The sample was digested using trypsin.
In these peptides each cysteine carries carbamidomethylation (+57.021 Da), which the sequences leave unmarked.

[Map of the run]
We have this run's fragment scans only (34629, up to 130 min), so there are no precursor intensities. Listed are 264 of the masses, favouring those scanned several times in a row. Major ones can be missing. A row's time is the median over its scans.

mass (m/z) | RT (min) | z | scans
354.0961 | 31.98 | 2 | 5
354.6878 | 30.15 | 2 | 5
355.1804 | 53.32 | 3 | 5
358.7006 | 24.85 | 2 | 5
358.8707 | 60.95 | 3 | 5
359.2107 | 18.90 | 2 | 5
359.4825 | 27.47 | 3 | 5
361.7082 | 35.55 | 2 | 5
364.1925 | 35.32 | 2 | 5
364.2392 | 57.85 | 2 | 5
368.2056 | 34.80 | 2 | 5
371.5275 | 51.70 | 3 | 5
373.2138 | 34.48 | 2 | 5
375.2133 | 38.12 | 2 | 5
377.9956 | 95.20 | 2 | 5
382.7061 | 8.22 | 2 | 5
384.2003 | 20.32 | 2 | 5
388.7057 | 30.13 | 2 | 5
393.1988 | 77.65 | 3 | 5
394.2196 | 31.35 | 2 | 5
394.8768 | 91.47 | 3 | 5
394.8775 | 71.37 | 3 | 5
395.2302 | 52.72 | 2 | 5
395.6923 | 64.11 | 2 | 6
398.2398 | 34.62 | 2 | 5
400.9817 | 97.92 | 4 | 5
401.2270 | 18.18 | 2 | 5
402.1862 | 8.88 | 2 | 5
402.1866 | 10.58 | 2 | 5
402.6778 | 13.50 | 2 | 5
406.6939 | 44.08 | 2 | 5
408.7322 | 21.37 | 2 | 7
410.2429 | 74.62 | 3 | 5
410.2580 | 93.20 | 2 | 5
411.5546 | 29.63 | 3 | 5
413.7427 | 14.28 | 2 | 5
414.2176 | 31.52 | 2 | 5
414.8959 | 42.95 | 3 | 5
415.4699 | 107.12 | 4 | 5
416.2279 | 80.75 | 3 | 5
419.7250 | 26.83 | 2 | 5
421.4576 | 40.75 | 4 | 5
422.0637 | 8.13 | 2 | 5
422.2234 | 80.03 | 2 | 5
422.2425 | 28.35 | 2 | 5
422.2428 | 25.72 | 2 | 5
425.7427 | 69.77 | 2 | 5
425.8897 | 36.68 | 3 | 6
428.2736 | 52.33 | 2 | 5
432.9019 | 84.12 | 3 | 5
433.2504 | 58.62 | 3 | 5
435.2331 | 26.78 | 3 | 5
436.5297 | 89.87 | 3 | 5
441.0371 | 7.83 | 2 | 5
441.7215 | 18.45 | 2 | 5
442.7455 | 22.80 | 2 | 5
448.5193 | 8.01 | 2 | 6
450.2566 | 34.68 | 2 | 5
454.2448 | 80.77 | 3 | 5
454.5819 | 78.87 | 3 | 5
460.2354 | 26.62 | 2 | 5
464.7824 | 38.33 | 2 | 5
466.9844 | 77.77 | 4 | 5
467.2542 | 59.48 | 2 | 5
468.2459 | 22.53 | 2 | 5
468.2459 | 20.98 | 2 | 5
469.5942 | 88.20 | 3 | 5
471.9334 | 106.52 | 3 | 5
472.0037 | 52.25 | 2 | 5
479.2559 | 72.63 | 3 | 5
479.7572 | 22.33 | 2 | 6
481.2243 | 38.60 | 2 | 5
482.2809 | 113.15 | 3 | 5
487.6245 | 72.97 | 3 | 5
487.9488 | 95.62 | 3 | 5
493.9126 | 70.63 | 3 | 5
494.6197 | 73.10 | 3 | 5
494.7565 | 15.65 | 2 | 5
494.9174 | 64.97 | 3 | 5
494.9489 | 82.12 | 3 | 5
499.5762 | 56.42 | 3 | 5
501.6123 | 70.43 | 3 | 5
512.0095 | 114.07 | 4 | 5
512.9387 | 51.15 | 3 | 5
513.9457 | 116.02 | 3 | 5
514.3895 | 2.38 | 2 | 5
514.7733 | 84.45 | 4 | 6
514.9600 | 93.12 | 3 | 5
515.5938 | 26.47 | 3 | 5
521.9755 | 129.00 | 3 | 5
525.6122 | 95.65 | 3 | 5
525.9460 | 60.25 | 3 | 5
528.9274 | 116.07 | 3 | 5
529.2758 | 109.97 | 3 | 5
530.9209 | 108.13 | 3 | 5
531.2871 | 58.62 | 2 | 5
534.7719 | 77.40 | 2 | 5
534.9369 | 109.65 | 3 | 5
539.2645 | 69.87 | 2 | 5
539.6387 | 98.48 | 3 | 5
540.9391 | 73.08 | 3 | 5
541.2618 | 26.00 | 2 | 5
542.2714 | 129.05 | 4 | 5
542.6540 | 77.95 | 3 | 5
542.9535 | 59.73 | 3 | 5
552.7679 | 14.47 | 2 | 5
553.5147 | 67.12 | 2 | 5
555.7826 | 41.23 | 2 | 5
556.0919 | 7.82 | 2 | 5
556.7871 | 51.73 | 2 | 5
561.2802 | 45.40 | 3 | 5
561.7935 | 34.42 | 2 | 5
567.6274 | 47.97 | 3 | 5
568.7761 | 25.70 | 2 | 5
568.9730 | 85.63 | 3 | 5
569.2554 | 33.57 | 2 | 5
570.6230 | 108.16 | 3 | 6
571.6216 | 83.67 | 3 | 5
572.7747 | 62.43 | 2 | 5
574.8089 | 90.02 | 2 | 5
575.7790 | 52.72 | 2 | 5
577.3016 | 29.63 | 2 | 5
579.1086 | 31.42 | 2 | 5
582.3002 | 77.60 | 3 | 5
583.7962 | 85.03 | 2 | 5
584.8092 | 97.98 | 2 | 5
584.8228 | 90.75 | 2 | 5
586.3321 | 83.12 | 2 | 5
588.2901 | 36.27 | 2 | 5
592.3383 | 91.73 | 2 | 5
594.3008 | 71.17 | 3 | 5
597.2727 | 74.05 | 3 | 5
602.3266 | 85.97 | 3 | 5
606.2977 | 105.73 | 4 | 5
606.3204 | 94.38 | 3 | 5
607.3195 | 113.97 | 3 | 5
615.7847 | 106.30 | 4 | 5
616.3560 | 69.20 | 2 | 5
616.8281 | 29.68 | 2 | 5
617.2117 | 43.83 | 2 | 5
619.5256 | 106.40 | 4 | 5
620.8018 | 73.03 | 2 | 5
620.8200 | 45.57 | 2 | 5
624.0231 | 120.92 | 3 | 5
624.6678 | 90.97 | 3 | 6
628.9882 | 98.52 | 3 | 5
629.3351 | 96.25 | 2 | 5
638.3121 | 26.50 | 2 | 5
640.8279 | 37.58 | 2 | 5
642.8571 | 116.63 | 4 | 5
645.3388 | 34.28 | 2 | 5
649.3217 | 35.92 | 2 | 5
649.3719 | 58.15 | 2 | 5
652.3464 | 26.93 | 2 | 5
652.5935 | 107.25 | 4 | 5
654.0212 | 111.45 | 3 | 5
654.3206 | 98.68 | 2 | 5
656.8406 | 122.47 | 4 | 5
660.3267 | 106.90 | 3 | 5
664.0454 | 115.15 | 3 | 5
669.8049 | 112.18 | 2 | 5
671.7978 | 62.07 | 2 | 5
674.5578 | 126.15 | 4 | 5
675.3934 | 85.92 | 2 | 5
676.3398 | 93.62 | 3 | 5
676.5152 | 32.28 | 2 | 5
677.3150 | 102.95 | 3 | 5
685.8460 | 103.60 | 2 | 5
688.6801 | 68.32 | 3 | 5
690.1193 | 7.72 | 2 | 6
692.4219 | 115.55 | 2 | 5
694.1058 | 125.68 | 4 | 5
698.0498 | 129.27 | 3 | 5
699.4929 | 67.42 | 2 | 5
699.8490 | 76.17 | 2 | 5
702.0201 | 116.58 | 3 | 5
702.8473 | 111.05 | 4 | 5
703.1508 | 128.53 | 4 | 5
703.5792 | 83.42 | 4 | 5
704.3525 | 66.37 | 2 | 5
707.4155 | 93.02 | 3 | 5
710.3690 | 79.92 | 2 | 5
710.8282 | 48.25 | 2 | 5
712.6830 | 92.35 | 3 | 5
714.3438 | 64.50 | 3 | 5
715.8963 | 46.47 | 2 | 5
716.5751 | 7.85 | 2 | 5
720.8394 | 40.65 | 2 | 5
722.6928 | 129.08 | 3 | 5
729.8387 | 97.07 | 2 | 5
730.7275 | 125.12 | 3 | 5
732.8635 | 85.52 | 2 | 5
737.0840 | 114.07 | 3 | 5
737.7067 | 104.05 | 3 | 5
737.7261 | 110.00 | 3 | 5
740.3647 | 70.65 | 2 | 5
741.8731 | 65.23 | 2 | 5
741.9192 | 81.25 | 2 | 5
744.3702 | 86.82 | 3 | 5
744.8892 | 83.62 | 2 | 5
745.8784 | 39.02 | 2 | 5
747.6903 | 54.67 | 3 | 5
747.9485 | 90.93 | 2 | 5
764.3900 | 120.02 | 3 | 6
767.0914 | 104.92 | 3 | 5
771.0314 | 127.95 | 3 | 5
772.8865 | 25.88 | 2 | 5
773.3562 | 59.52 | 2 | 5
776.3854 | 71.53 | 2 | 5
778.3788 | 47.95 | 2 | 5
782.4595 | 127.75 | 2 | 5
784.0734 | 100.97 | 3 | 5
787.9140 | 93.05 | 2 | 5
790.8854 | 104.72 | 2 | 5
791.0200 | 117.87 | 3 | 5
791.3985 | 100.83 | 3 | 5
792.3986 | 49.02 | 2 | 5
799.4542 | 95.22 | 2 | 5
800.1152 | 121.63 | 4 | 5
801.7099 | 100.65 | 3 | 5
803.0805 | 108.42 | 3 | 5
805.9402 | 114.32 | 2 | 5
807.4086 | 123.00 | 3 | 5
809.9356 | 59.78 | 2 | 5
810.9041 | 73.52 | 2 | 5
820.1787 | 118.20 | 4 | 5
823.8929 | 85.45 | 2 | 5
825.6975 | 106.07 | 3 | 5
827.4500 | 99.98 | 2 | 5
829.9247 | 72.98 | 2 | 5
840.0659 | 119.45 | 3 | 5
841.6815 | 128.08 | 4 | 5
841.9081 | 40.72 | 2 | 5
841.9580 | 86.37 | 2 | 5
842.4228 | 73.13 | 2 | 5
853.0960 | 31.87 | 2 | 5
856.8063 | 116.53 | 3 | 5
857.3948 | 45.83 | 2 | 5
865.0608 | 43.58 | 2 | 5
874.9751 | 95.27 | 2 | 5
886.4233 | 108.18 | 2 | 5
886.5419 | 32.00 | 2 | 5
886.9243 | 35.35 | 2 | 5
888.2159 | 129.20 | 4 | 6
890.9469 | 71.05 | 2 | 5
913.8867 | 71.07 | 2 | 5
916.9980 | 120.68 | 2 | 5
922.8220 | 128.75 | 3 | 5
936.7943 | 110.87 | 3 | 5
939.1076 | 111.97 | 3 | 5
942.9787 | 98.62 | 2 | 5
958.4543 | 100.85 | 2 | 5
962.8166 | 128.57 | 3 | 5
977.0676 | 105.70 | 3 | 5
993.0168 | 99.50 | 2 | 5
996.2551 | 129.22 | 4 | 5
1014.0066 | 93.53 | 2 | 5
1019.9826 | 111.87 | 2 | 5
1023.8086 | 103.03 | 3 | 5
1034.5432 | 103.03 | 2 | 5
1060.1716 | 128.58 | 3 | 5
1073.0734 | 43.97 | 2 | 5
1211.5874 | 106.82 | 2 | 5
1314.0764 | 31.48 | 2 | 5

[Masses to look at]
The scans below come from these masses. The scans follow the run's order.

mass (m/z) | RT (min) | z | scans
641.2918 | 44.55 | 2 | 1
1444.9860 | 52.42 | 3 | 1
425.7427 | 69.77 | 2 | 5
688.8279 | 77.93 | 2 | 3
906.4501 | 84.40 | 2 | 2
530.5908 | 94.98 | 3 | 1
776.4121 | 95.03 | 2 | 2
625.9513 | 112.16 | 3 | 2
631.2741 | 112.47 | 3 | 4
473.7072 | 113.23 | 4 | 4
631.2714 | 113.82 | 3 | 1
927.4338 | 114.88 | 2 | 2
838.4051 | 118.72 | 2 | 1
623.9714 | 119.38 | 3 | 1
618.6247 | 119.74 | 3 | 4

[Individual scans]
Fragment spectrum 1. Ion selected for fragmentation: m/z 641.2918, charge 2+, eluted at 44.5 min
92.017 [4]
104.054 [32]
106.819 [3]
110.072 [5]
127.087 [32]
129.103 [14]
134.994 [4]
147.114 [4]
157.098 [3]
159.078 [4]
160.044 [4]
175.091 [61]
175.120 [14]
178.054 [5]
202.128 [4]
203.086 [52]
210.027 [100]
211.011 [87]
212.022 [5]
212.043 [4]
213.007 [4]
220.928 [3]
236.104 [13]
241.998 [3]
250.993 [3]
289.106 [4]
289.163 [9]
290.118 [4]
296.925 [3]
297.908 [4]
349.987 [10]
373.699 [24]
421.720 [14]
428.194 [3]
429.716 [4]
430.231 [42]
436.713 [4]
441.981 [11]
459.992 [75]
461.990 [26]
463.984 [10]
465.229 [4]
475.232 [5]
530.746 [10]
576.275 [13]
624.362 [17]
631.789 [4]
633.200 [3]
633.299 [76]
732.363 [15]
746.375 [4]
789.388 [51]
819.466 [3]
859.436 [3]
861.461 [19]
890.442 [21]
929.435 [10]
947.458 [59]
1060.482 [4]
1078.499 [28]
Plausible peptides:
1. AMMGTGVGTGENR at M+1 (0.99)
Matched peaks: 104.054 imm. M | 129.103 GV-28 internal | 157.098 GV internal | 159.078 GT internal | 175.091 a2 | 175.120 y1 | 203.086 b2 | 289.163 y2 | 290.118 MGT internal | 436.713 y9-18^2 | 465.229 y10-18^2 | 475.232 y4 | 530.746 y11-18^2 | 576.275 y5 | 631.789 prec-18^2 | 633.299 y6 | 732.363 y7 | 789.388 y8 | 890.442 y9 | 929.435 y10-18 | 947.458 y10 | 1060.482 y11-18 | 1078.499 y11

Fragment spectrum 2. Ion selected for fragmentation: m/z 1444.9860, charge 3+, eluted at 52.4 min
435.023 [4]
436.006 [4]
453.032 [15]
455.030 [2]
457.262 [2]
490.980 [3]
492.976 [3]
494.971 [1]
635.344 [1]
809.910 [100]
Plausible peptides: unknown

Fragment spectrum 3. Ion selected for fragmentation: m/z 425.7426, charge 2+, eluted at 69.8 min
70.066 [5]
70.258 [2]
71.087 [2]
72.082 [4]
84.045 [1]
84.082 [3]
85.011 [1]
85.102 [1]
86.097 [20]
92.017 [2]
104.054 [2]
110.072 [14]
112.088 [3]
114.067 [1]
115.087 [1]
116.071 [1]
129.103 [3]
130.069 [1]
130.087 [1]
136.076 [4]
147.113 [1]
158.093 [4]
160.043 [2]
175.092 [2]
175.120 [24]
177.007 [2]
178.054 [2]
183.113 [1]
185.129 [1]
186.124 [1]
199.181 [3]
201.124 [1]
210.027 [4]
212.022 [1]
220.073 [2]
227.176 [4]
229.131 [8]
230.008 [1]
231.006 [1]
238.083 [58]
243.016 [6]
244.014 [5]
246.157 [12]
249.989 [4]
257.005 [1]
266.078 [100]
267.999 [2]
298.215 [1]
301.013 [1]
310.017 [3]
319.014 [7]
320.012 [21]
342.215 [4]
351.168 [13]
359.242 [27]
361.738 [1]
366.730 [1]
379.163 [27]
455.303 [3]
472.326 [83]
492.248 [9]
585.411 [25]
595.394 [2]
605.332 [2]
Plausible peptides:
1. SIGAYLAR (0.40)
Matched peaks: 86.097 imm. L/I | 112.088 imm. R-17 | 136.076 imm. Y | 158.093 y1-17 | 175.120 y1 | 183.113 b2-18 | 201.124 b2 | 229.131 y2-17 | 246.157 y2 | 342.215 y3-17 | 359.242 y3 | 492.248 b5 | 605.332 b6

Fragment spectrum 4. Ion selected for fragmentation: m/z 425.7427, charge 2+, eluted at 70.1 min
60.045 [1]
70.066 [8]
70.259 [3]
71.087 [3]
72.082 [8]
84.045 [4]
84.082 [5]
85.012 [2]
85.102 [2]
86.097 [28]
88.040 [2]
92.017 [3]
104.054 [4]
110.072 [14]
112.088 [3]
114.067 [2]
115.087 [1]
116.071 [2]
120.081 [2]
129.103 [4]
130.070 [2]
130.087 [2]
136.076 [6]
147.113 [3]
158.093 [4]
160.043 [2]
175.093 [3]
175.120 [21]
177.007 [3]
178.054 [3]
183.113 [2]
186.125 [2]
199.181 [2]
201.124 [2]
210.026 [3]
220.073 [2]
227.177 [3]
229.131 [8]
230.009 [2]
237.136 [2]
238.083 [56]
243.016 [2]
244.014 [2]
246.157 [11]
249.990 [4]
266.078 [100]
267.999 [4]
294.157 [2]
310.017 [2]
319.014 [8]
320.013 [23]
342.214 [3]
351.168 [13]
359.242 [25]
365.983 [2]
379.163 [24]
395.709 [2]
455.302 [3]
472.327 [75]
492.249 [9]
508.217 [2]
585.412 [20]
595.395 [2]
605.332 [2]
Plausible peptides:
1. SIGAYLAR (0.40)
Matched peaks: 60.045 a1 | 86.097 imm. L/I | 112.088 imm. R-17 | 136.076 imm. Y | 158.093 y1-17 | 175.120 y1 | 183.113 b2-18 | 201.124 b2 | 229.131 y2-17 | 246.157 y2 | 342.214 y3-17 | 359.242 y3 | 492.249 b5 | 605.332 b6

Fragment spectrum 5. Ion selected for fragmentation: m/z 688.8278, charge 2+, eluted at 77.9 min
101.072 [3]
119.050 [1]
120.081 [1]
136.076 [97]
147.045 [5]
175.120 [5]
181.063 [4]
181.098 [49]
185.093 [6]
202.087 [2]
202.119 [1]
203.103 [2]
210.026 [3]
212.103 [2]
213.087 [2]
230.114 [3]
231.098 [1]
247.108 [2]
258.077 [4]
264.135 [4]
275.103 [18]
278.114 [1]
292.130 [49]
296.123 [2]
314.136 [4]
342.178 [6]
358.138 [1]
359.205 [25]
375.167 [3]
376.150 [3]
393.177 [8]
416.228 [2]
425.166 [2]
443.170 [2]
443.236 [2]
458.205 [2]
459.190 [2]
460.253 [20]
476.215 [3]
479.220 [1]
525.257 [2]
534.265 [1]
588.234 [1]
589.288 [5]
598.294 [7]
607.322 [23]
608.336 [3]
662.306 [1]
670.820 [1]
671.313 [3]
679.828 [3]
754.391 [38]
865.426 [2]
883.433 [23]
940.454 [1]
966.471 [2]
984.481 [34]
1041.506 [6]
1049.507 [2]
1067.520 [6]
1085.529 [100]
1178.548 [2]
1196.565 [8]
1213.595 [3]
Plausible peptides:
1. YQTTEFFTPSR (0.99)
Matched peaks: 101.072 imm. Q | 120.081 imm. F | 136.076 imm. Y | 175.120 y1 | 185.093 PS internal | 202.119 QT-28 internal | 203.103 TT internal | 212.103 QT-18 internal | 213.087 TE-18 internal | 230.114 QT internal | 231.098 TE internal | 264.135 a2 | 275.103 b2-17 | 292.130 b2 | 342.178 y3-17 | 359.205 y3 | 375.167 b3-18 | 376.150 b3-17 | 393.177 b3 | 460.253 y4 | 476.215 b4-18 | 534.265 y9-18^2 | 598.294 y10-18^2 | 607.322 y5 | 679.828 prec-18^2 | 754.391 y6 | 865.426 y7-18 | 883.433 y7 | 966.471 y8-18 | 984.481 y8 | 1067.520 y9-18 | 1085.529 y9 | 1196.565 y10-17 | 1213.595 y10

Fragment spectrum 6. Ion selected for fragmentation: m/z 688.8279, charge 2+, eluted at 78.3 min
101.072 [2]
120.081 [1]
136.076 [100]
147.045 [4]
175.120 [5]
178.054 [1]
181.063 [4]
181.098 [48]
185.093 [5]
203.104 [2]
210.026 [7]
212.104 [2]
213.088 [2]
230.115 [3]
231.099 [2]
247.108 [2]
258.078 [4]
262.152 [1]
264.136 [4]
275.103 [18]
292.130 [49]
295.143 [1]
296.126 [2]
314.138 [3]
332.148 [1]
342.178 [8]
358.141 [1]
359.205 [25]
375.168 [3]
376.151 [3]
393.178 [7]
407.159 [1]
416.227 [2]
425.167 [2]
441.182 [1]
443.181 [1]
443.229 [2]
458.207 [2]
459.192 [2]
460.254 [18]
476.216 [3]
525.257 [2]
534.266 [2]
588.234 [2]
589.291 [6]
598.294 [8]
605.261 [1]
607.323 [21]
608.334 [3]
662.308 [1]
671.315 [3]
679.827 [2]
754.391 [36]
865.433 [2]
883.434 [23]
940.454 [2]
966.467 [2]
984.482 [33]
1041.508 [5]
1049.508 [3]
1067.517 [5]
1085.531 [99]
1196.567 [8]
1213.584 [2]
The same precursor as scan 5 and at about the same time. The peaks in common include scan 5's y3, y4, y5, y6, y7, y8, y9 and y10.
Plausible peptides:
1. YQTTEFFTPSR (0.99)
Matched peaks: 101.072 imm. Q | 120.081 imm. F | 136.076 imm. Y | 175.120 y1 | 185.093 PS internal | 203.104 TT internal | 212.104 QT-18 internal | 213.088 TE-18 internal | 230.115 QT internal | 231.099 TE internal | 262.152 y2 | 264.136 a2 | 275.103 b2-17 | 292.130 b2 | 295.143 FF internal | 314.138 TTE-18 internal | 332.148 TTE internal | 342.178 y3-17 | 359.205 y3 | 375.168 b3-18 | 376.151 b3-17 | 393.178 b3 | 443.229 y4-17 | 460.254 y4 | 476.216 b4-18 | 534.266 y9-18^2 | 598.294 y10-18^2 | 605.261 b5-18 | 607.323 y5 | 679.827 prec-18^2 | 754.391 y6 | 883.434 y7 | 966.467 y8-18 | 984.482 y8 | 1067.517 y9-18 | 1085.531 y9 | 1196.567 y10-17 | 1213.584 y10

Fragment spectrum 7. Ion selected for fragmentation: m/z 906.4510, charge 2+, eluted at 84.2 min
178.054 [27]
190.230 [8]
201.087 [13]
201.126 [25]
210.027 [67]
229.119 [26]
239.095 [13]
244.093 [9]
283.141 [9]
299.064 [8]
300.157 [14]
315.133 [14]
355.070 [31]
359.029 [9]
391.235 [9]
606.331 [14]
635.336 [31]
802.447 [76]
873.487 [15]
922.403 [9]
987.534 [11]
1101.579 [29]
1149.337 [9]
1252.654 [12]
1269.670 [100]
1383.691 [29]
Plausible peptides:
1. DIAENPANNAPVGTGPFK (0.99)
Matched peaks: 201.087 AE internal | 201.126 a2 | 229.119 b2 | 244.093 EN internal | 283.141 NPA internal | 300.157 b3 | 315.133 AEN internal | 391.235 y3 | 606.331 y6 | 635.336 y13^2 | 802.447 y8 | 873.487 y9 | 922.403 b9-17 | 987.534 y10 | 1101.579 y11 | 1252.654 y13-17 | 1269.670 y13 | 1383.691 y14

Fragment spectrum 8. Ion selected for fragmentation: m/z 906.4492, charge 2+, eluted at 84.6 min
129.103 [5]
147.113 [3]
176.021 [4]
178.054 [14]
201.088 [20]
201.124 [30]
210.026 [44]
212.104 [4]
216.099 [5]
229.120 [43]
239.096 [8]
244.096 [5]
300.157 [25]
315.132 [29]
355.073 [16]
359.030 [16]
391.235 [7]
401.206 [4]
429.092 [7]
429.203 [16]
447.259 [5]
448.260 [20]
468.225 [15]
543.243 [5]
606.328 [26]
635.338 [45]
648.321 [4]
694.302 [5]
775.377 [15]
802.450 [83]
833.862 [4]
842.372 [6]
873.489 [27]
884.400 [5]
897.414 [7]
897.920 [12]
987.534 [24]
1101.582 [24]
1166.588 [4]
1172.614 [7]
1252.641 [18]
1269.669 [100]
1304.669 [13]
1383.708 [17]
Same precursor as scan 7 and at about the same time. The peaks in common include scan 7's y6, y8, y9, y10, y11, y13, y13^2 and y14.
Plausible peptides:
1. DIAENPANNAPVGTGPFK (0.99)
Matched peaks: 129.103 y1-18 | 147.113 y1 | 201.088 AE internal | 201.124 a2 | 212.104 NP internal | 216.099 GTG internal | 229.120 b2 | 244.096 EN internal | 300.157 b3 | 315.132 AEN internal | 391.235 y3 | 401.206 a4 | 429.203 b4 | 448.260 y4 | 468.225 PANNA internal | 543.243 b5 | 606.328 y6 | 635.338 y13^2 | 694.302 b7-17 | 802.450 y8 | 873.489 y9 | 987.534 y10 | 1101.582 y11 | 1172.614 y12 | 1252.641 y13-17 | 1269.669 y13 | 1383.708 y14

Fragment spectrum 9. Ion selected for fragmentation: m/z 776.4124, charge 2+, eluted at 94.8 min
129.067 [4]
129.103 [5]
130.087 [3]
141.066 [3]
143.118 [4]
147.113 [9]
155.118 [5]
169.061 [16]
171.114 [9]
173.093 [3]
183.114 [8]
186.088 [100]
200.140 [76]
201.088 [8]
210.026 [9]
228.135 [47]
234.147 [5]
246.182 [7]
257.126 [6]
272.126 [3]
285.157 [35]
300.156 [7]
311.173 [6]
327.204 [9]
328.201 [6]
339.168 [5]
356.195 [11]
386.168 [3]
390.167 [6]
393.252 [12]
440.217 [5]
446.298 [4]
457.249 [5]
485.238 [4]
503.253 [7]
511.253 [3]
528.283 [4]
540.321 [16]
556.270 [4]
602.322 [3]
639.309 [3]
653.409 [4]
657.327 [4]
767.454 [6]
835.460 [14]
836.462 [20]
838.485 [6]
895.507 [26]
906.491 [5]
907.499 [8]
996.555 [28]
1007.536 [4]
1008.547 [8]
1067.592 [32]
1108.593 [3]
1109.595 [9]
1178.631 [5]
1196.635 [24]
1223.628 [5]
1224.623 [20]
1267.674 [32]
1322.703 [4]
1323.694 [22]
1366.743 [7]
Plausible peptides:
1. GQVAEATGANIFFVK (0.99)
Matched peaks: 129.067 GA internal | 129.103 y1-18 | 130.087 y1-17 | 143.118 VA-28 internal | 147.113 y1 | 169.061 b2-17 | 171.114 VA internal | 173.093 AT internal | 186.088 b2 | 200.140 QV-28 internal | 201.088 AE internal | 228.135 QV internal | 246.182 y2 | 272.126 AEA internal | 285.157 b3 | 300.156 VAE internal | 328.201 a4 | 339.168 b4-17 | 356.195 b4 | 393.252 y3 | 485.238 b5 | 528.283 a6 | 540.321 y4 | 556.270 b6 | 639.309 b7-18 | 653.409 y5 | 657.327 b7 | 767.454 y6 | 838.485 y7 | 895.507 y8 | 996.555 y9 | 1067.592 y10 | 1178.631 y11-18 | 1196.635 y11 | 1267.674 y12 | 1366.743 y13

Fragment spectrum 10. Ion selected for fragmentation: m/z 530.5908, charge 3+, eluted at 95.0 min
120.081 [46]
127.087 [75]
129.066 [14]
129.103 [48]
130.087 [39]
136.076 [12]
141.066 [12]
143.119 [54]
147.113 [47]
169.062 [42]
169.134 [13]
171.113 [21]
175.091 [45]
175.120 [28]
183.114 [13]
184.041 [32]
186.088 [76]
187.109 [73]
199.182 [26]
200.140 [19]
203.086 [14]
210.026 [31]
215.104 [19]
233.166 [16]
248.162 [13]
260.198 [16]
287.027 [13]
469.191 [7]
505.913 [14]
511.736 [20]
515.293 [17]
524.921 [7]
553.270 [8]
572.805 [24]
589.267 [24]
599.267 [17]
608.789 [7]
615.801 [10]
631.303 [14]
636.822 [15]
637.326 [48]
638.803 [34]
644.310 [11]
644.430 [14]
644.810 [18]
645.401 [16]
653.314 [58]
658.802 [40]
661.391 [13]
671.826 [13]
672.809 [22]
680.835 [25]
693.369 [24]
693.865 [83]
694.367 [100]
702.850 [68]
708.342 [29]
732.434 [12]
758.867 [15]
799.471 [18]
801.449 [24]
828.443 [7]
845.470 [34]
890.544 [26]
Plausible peptides: none found

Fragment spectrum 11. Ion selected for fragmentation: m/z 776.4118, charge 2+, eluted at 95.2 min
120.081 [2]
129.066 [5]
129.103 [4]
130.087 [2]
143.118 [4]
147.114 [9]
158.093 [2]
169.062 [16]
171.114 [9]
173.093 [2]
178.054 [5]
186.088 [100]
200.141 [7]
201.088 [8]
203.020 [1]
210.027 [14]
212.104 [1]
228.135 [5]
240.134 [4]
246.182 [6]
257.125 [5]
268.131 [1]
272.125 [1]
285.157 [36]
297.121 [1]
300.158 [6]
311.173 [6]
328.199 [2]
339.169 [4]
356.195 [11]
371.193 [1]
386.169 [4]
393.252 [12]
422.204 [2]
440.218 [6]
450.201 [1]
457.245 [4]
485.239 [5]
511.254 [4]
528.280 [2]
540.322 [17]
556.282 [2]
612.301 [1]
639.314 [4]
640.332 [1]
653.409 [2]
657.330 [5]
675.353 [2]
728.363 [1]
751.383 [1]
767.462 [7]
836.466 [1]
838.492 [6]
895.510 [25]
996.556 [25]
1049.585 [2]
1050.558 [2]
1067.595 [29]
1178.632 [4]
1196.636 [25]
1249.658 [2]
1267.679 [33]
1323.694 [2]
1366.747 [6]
Same precursor as scan 9 and at about the same time. The peaks in common include scan 9's y5, y7, y8, y9, y10, y11, y12 and y13.
Plausible peptides:
1. GQVAEATGANIFFVK (0.99)
Matched peaks: 120.081 imm. F | 129.066 GA internal | 129.103 y1-18 | 130.087 y1-17 | 143.118 VA-28 internal | 147.114 y1 | 158.093 a2 | 169.062 b2-17 | 171.114 VA internal | 173.093 AT internal | 186.088 b2 | 200.141 QV-28 internal | 201.088 AE internal | 228.135 QV internal | 246.182 y2 | 268.131 b3-17 | 272.125 AEA internal | 285.157 b3 | 300.158 VAE internal | 328.199 a4 | 339.169 b4-17 | 356.195 b4 | 371.193 VAEA internal | 393.252 y3 | 457.245 a5 | 485.239 b5 | 528.280 a6 | 540.322 y4 | 556.282 b6 | 639.314 b7-18 | 653.409 y5 | 657.330 b7 | 838.492 y7 | 895.510 y8 | 996.556 y9 | 1049.585 y10-18 | 1050.558 y10-17 | 1067.595 y10 | 1178.632 y11-18 | 1196.636 y11 | 1249.658 y12-18 | 1267.679 y12 | 1366.747 y13

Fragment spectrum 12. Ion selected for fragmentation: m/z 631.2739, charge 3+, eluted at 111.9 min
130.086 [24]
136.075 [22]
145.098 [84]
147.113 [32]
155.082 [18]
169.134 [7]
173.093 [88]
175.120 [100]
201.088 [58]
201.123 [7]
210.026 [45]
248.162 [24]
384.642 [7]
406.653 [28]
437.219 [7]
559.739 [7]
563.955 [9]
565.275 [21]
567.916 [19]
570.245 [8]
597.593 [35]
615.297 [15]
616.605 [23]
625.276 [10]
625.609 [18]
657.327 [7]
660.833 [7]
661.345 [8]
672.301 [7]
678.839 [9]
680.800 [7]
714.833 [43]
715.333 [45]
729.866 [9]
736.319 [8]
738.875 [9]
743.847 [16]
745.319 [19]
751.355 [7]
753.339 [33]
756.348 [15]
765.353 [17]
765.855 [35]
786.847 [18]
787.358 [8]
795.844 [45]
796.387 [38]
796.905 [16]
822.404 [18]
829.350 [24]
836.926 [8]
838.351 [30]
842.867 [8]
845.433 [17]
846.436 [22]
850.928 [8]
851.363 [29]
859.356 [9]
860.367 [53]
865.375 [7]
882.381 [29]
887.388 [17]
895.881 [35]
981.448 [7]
Plausible peptides:
1. TAETELEVVEGMQFDR + a calcium ion in place of two protons (+37.947 Da) (site open) (0.90)
Matched peaks: 145.098 a2 | 155.082 b2-18 | 173.093 b2 | 175.120 y1 | 201.088 AE internal | 437.219 y3 | 565.275 y4 | 597.593 y15^3 | 625.276 prec-18^3 | 625.609 prec-18^3 M+1 | 680.800 y11^2 | 745.319 y12^2 | 753.339 y6 | 786.847 y13-18^2 | 795.844 y13^2 | 851.363 y14-18^2 | 860.367 y14^2 | 882.381 y7 | 895.881 y15^2 | 981.448 y8

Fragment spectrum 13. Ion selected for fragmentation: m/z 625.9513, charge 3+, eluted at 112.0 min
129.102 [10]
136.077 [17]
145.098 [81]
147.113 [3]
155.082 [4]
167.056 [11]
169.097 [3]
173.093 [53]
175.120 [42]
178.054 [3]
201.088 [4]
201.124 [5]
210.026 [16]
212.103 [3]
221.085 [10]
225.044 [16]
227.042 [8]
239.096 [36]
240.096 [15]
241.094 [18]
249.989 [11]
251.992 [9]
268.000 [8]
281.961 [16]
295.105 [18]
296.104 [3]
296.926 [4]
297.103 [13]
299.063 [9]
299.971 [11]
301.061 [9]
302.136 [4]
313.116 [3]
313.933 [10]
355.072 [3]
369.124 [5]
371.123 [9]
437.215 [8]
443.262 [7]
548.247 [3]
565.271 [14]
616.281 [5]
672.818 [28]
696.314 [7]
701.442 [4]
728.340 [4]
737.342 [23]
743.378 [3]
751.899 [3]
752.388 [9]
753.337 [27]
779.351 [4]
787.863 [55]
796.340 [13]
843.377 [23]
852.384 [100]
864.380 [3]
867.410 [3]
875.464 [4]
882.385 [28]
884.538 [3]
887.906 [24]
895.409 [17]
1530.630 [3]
Against scan 12, the neutral mass is about 15.97 Da lighter. Recurring here: scan 12's b2, y1, y3, y4, y6 and y7. Moved by the same mass, divided by the ion's charge: that scan's y11^2 to 672.818, y12^2 to 737.342, y13^2 to 787.863, y14^2 to 852.384, y15^2 to 887.906.
Plausible peptides:
1. TAETELEVVEGMQFDR + a sodium ion in place of a proton (+21.982 Da) (site open) (0.90)
Matched peaks: 145.098 a2 | 155.082 b2-18 | 173.093 b2 | 175.120 y1 | 201.088 AE internal | 302.136 b3 | 437.215 y3 | 548.247 y4-17 | 565.271 y4 | 616.281 y10^2 | 672.818 y11^2 | 696.314 y5 | 728.340 y12-18^2 | 737.342 y12^2 | 753.337 y6 | 779.351 y13-17^2 | 787.863 y13^2 | 796.340 b7 | 843.377 y14-18^2 | 852.384 y14^2 | 864.380 y7-18 | 867.410 a8 | 882.385 y7 | 887.906 y15^2 | 895.409 b8

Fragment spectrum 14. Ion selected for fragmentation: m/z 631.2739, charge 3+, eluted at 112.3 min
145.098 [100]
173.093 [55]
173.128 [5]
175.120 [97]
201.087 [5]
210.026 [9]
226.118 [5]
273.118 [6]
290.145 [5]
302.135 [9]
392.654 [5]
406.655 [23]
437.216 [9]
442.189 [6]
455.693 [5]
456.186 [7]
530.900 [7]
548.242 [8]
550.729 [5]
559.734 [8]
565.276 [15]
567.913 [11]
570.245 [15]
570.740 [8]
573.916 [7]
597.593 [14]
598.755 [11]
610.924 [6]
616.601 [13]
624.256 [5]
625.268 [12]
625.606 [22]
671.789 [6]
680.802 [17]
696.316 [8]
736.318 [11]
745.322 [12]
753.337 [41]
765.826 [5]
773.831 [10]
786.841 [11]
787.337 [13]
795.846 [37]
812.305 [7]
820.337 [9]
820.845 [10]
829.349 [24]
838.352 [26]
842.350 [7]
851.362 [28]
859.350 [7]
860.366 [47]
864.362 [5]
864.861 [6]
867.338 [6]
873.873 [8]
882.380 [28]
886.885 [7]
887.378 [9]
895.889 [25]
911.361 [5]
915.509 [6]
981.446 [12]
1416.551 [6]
Same precursor as scan 12 and at about the same time. Recurring here: scan 12's y7, y8, y11^2, y12^2, y13^2, y14^2, y15^2 and y15^3.
Plausible peptides:
1. TAETELEVVEGMQFDR and a calcium ion in place of two protons (+37.947 Da), position not fixed by the fragments (0.90)
Matched peaks: 145.098 a2 | 173.093 b2 | 175.120 y1 | 201.087 AE internal | 273.118 y2-17 | 290.145 y2 | 302.135 b3 | 437.216 y3 | 530.900 y13^3 | 565.276 y4 | 573.916 y14^3 | 597.593 y15^3 | 624.256 y10^2 | 625.268 prec-18^3 | 625.606 prec-17^3 | 671.789 y11-18^2 | 680.802 y11^2 | 696.316 y5 | 736.318 y6-17 | 745.322 y12^2 | 753.337 y6 | 786.841 y13-18^2 | 787.337 y13-17^2 | 795.846 y13^2 | 812.305 b7 | 851.362 y14-18^2 | 860.366 y14^2 | 864.362 y7-18 | 882.380 y7 | 886.885 y15-18^2 | 887.378 y15-17^2 | 895.889 y15^2 | 981.446 y8

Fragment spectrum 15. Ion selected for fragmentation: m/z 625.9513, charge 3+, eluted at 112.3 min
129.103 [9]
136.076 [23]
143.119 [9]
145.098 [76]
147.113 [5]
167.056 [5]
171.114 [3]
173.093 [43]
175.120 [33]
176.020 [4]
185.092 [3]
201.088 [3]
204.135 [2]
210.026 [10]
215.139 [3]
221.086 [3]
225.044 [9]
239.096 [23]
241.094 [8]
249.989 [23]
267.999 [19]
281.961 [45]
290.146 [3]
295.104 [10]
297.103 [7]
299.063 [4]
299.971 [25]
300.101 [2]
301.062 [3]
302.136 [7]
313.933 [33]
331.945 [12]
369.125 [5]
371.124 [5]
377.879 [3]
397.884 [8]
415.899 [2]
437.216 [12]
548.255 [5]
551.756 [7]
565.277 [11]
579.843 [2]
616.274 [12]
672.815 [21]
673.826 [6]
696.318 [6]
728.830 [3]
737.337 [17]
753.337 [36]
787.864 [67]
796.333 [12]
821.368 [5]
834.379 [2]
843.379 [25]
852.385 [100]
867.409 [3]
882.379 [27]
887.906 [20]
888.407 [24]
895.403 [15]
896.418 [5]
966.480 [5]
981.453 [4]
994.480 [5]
The same precursor as scan 13 and at about the same time. The peaks in common include scan 13's y6, y7, y10^2, y11^2, y12^2, y13^2, y14^2 and y15^2.
Plausible peptides:
1. TAETELEVVEGMQFDR with a sodium ion in place of a proton (+21.982 Da) (unlocalised) (0.90)
Matched peaks: 145.098 a2 | 173.093 b2 | 175.120 y1 | 201.088 AE internal | 290.146 y2 | 302.136 b3 | 437.216 y3 | 548.255 y4-17 | 565.277 y4 | 616.274 y10^2 | 672.815 y11^2 | 696.318 y5 | 728.830 y12-17^2 | 737.337 y12^2 | 753.337 y6 | 787.864 y13^2 | 796.333 b7 | 843.379 y14-18^2 | 852.385 y14^2 | 867.409 a8 | 882.379 y7 | 887.906 y15^2 | 888.407 y15^2 M+1 | 895.403 b8 | 966.480 a9 | 981.453 y8 | 994.480 b9

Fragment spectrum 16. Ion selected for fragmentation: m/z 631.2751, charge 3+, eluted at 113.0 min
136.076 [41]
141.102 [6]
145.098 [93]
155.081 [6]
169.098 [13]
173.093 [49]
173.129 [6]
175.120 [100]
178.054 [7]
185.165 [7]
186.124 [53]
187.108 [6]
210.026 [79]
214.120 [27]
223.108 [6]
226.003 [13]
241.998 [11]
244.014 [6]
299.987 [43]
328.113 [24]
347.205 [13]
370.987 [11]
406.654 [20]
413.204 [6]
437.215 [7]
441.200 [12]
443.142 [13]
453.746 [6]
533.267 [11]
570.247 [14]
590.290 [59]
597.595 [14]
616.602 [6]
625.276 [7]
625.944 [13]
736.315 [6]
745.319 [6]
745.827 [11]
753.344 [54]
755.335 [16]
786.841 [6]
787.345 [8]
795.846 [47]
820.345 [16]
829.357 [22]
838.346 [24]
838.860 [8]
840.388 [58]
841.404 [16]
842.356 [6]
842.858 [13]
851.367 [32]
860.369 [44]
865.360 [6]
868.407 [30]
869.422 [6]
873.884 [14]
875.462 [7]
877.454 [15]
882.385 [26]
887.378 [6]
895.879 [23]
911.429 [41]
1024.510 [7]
Same precursor as scan 12. A modification may sit on another residue here, which would move the fragments between the two sites. Shared peaks include scan 12's y3, y6, y7, y12^2, y13^2, y14^2, y15^2 and y15^3.
Plausible peptides:
1. TAETELEVVEGMQFDR, carrying a potassium ion in place of a proton (+37.956 Da) at an undetermined site (0.90)
Matched peaks: 145.098 a2 | 155.081 b2-18 | 173.093 b2 | 175.120 y1 | 437.215 y3 | 597.595 y15^3 | 625.276 prec-18^3 | 736.315 y6-17 | 745.319 y12^2 | 753.344 y6 | 786.841 y13-18^2 | 787.345 y13-17^2 | 795.846 y13^2 | 851.367 y14-18^2 | 860.369 y14^2 | 865.360 y7-17 | 882.385 y7 | 887.378 y15-17^2 | 895.879 y15^2

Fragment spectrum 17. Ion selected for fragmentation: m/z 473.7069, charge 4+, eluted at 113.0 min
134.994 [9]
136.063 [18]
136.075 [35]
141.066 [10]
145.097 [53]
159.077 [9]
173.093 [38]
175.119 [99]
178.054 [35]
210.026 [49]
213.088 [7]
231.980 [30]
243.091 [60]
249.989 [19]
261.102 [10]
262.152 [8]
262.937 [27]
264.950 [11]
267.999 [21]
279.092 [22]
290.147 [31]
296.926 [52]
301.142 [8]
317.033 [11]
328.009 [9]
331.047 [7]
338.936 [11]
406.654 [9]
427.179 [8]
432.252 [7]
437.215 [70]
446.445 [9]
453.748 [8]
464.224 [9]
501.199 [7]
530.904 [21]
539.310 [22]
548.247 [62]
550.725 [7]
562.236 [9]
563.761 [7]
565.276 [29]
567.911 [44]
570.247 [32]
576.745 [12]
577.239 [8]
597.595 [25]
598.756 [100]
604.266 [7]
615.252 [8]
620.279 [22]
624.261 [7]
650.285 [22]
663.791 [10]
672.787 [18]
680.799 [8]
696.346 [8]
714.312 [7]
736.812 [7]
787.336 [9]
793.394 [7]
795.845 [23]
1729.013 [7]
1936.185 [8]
The same neutral mass as scan 12, in a different charge state. A modification may sit on another residue here, which would move the fragments between the two sites. The peaks in common include scan 12's b2, y1, y3, y4, y11^2 and y13^2.
Plausible peptides:
1. TAETELEVVEGMQFDR plus a calcium ion in place of two protons (+37.947 Da), site not determined (0.90)
Matched peaks: 145.097 a2 | 173.093 b2 | 175.119 y1 | 290.147 y2 | 437.215 y3 | 501.199 y8-18^2 | 548.247 y4-17 | 565.276 y4 | 615.252 y10-18^2 | 624.261 y10^2 | 680.799 y11^2 | 736.812 y12-17^2 | 787.336 y13-17^2 | 795.845 y13^2

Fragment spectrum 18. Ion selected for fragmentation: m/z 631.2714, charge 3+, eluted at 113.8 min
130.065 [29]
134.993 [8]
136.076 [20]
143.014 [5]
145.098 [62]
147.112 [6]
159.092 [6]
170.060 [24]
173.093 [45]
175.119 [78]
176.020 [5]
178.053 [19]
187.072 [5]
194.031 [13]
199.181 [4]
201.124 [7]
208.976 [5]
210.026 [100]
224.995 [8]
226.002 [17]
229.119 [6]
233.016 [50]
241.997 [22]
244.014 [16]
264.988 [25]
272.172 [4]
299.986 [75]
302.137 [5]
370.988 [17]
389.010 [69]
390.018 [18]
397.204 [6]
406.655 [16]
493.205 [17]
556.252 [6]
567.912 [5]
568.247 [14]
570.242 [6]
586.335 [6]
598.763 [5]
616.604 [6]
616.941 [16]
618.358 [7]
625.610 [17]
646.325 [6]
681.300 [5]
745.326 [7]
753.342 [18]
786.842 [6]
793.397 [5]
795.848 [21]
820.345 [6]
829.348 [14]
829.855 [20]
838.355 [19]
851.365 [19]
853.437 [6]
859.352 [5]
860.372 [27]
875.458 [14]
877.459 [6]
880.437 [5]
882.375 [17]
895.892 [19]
Plausible peptides:
1. TAETELEVVEGMQFDR and a calcium ion in place of two protons (+37.947 Da), position not fixed by the fragments (0.40)
Matched peaks: 145.098 a2 | 173.093 b2 | 175.119 y1 | 302.137 b3 | 625.610 prec-17^3 | 745.326 y12^2 | 753.342 y6 | 786.842 y13-18^2 | 795.848 y13^2 | 851.365 y14-18^2 | 860.372 y14^2 | 882.375 y7 | 895.892 y15^2

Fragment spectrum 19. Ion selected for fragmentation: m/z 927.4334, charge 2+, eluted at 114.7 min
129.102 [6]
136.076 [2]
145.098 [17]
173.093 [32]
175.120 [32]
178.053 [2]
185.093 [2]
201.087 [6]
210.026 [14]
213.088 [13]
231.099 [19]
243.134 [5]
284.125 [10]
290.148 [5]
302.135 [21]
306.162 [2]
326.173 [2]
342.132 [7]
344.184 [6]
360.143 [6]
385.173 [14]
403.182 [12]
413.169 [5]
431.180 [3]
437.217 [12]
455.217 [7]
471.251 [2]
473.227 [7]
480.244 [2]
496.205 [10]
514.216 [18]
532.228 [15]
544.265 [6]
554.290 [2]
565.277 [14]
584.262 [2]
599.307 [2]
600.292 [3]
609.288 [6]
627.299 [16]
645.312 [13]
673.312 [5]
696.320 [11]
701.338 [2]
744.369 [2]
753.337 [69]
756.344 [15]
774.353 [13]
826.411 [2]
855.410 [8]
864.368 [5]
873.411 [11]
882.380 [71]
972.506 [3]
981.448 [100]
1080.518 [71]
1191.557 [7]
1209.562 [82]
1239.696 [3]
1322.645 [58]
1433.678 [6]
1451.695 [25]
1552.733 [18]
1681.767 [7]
Relative to scan 13, the neutral mass is about 21.98 Da lighter. Shared peaks include scan 13's b2, b3, y1, y3, y4, y5, y6 and y7. Moved by the same mass: that scan's b7 to 774.353, b8 to 873.411.
Plausible peptides:
1. TAETELEVVEGMQFDR (0.99)
Matched peaks: 145.098 a2 | 173.093 b2 | 175.120 y1 | 201.087 AE internal | 213.088 ET-18 internal | 231.099 ET internal | 243.134 EL internal | 284.125 b3-18 | 290.148 y2 | 302.135 b3 | 326.173 TEL-18 internal | 342.132 ETE-18 internal | 344.184 TEL internal | 360.143 ETE internal | 385.173 b4-18 | 403.182 b4 | 431.180 AETE internal | 437.217 y3 | 473.227 ETEL internal | 514.216 b5-18 | 532.228 b5 | 565.277 y4 | 627.299 b6-18 | 645.312 b6 | 696.320 y5 | 753.337 y6 | 756.344 b7-18 | 774.353 b7 | 855.410 b8-18 | 864.368 y7-18 | 873.411 b8 | 882.380 y7 | 972.506 b9 | 981.448 y8 | 1080.518 y9 | 1191.557 y10-18 | 1209.562 y10 | 1322.645 y11 | 1433.678 y12-18 | 1451.695 y12 | 1552.733 y13 | 1681.767 y14

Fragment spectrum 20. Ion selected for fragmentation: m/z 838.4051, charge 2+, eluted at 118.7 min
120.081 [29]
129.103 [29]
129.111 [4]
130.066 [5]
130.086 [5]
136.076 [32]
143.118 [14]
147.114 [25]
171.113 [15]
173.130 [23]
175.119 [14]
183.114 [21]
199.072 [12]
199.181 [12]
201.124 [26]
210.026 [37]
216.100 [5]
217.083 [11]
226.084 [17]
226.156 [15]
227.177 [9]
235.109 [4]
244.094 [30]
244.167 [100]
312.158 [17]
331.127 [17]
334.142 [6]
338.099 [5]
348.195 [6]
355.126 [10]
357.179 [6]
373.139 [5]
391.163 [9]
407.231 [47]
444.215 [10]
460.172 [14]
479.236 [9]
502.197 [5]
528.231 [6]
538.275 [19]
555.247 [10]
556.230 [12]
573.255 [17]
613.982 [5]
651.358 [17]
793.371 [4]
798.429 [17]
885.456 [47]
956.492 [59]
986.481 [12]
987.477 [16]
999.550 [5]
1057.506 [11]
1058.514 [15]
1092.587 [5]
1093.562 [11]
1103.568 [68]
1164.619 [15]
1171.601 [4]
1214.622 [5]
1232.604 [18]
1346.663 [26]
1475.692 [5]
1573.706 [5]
Plausible peptides:
1. LSENEFASFLMYPK (0.99)
Matched peaks: 120.081 imm. F | 129.103 y1-18 | 130.086 y1-17 | 136.076 imm. Y | 147.114 y1 | 173.130 a2 | 183.114 b2-18 | 199.072 SE-18 internal | 201.124 b2 | 216.100 EN-28 internal | 217.083 SE internal | 226.084 EN-18 internal | 226.156 y2-18 | 235.109 SF internal | 244.094 EN internal | 244.167 y2 | 312.158 b3-18 | 331.127 SEN internal | 348.195 SFL internal | 355.126 ENE-18 internal | 373.139 ENE internal | 391.163 NEF internal | 407.231 y3 | 444.215 b4 | 460.172 SENE internal | 479.236 SFLM internal | 538.275 y4 | 555.247 b5-18 | 556.230 b5-17 | 573.255 b5 | 651.358 y5 | 798.429 y6 | 885.456 y7 | 956.492 y8 | 1103.568 y9 | 1232.604 y10 | 1346.663 y11 | 1475.692 y12

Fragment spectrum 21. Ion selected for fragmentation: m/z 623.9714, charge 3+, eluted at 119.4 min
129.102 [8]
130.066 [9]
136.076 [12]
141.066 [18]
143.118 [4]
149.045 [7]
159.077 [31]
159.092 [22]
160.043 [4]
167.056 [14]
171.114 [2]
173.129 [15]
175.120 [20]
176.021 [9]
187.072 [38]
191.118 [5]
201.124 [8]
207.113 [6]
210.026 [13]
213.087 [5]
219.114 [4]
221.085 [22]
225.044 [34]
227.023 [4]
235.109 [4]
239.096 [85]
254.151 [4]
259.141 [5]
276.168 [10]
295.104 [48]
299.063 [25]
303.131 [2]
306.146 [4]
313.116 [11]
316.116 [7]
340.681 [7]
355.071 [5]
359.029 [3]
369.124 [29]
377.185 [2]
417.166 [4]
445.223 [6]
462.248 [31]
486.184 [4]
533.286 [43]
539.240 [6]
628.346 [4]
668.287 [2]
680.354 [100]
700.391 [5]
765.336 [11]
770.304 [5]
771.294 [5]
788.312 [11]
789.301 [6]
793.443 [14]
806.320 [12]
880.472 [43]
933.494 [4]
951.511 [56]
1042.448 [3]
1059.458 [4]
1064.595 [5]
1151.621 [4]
Plausible peptides:
1. GEETSTNSIASIFAWTR (0.99)
Matched peaks: 159.077 a2 | 159.092 imm. W | 173.129 SI-28 internal | 175.120 y1 | 187.072 b2 | 191.118 FA-28 internal | 201.124 SI internal | 219.114 FA internal | 259.141 y2-17 | 276.168 y2 | 303.131 STN internal | 316.116 b3 | 340.681 y5^2 | 417.166 b4 | 445.223 y3-17 | 462.248 y3 | 486.184 b5-18 | 533.286 y4 | 680.354 y5 | 788.312 b8-18 | 789.301 b8-17 | 793.443 y6 | 806.320 b8 | 880.472 y7 | 933.494 y8-18 | 951.511 y8 | 1059.458 b11-18 | 1064.595 y9 | 1151.621 y10

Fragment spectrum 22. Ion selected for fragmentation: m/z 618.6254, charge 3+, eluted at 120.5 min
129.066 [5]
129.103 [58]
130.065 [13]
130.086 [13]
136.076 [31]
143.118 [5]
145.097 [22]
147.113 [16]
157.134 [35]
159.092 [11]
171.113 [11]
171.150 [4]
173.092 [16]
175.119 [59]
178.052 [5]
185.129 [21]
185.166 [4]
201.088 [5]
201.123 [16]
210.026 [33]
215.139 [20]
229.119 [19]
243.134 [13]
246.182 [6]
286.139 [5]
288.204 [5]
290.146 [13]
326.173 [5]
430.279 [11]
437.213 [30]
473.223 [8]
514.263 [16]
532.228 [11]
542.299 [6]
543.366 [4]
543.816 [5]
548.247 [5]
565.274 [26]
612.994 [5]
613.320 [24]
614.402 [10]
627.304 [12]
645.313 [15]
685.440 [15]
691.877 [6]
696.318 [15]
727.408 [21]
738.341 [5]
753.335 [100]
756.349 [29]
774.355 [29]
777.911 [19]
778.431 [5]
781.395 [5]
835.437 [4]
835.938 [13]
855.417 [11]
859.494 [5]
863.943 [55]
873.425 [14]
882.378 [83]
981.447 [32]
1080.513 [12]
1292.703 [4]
Same neutral mass as scan 19, at another charge, but 6 min later. Recurring here: that scan's y2, y3, y4, y5, y6, y7, y8 and y9.
Plausible peptides:
1. TAETELEVVEGMQFDR (0.99)
Matched peaks: 145.097 a2 | 173.092 b2 | 175.119 y1 | 201.088 AE internal | 201.123 EV-28 internal | 215.139 EL-28 internal | 229.119 EV internal | 243.134 EL internal | 286.139 VEG internal | 290.146 y2 | 437.213 y3 | 473.223 ETEL internal | 532.228 b5 | 548.247 y4-17 | 565.274 y4 | 627.304 b6-18 | 645.313 b6 | 696.318 y5 | 753.335 y6 | 756.349 b7-18 | 774.355 b7 | 855.417 b8-18 | 873.425 b8 | 882.378 y7 | 981.447 y8 | 1080.513 y9

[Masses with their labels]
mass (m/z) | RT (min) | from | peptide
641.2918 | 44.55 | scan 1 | AMMGTGVGTGENR at M+1
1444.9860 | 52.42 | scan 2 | unknown
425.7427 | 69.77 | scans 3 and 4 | SIGAYLAR (only a guess)
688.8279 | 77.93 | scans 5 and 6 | YQTTEFFTPSR
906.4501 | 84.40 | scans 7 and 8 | DIAENPANNAPVGTGPFK
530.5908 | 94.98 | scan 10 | unknown
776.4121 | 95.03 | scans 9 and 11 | GQVAEATGANIFFVK
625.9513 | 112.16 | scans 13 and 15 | TAETELEVVEGMQFDR plus a sodium ion in place of a proton (+21.982 Da), site not determined
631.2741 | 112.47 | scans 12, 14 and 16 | TAETELEVVEGMQFDR with a calcium ion in place of two protons (+37.947 Da); the site is not settled
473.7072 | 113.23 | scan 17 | TAETELEVVEGMQFDR + a calcium ion in place of two protons (+37.947 Da) (site open)
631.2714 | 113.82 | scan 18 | TAETELEVVEGMQFDR and a calcium ion in place of two protons (+37.947 Da), position not fixed by the fragments (only a guess)
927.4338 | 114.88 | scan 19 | TAETELEVVEGMQFDR
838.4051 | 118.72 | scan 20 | LSENEFASFLMYPK
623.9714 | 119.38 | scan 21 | GEETSTNSIASIFAWTR
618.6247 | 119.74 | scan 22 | TAETELEVVEGMQFDR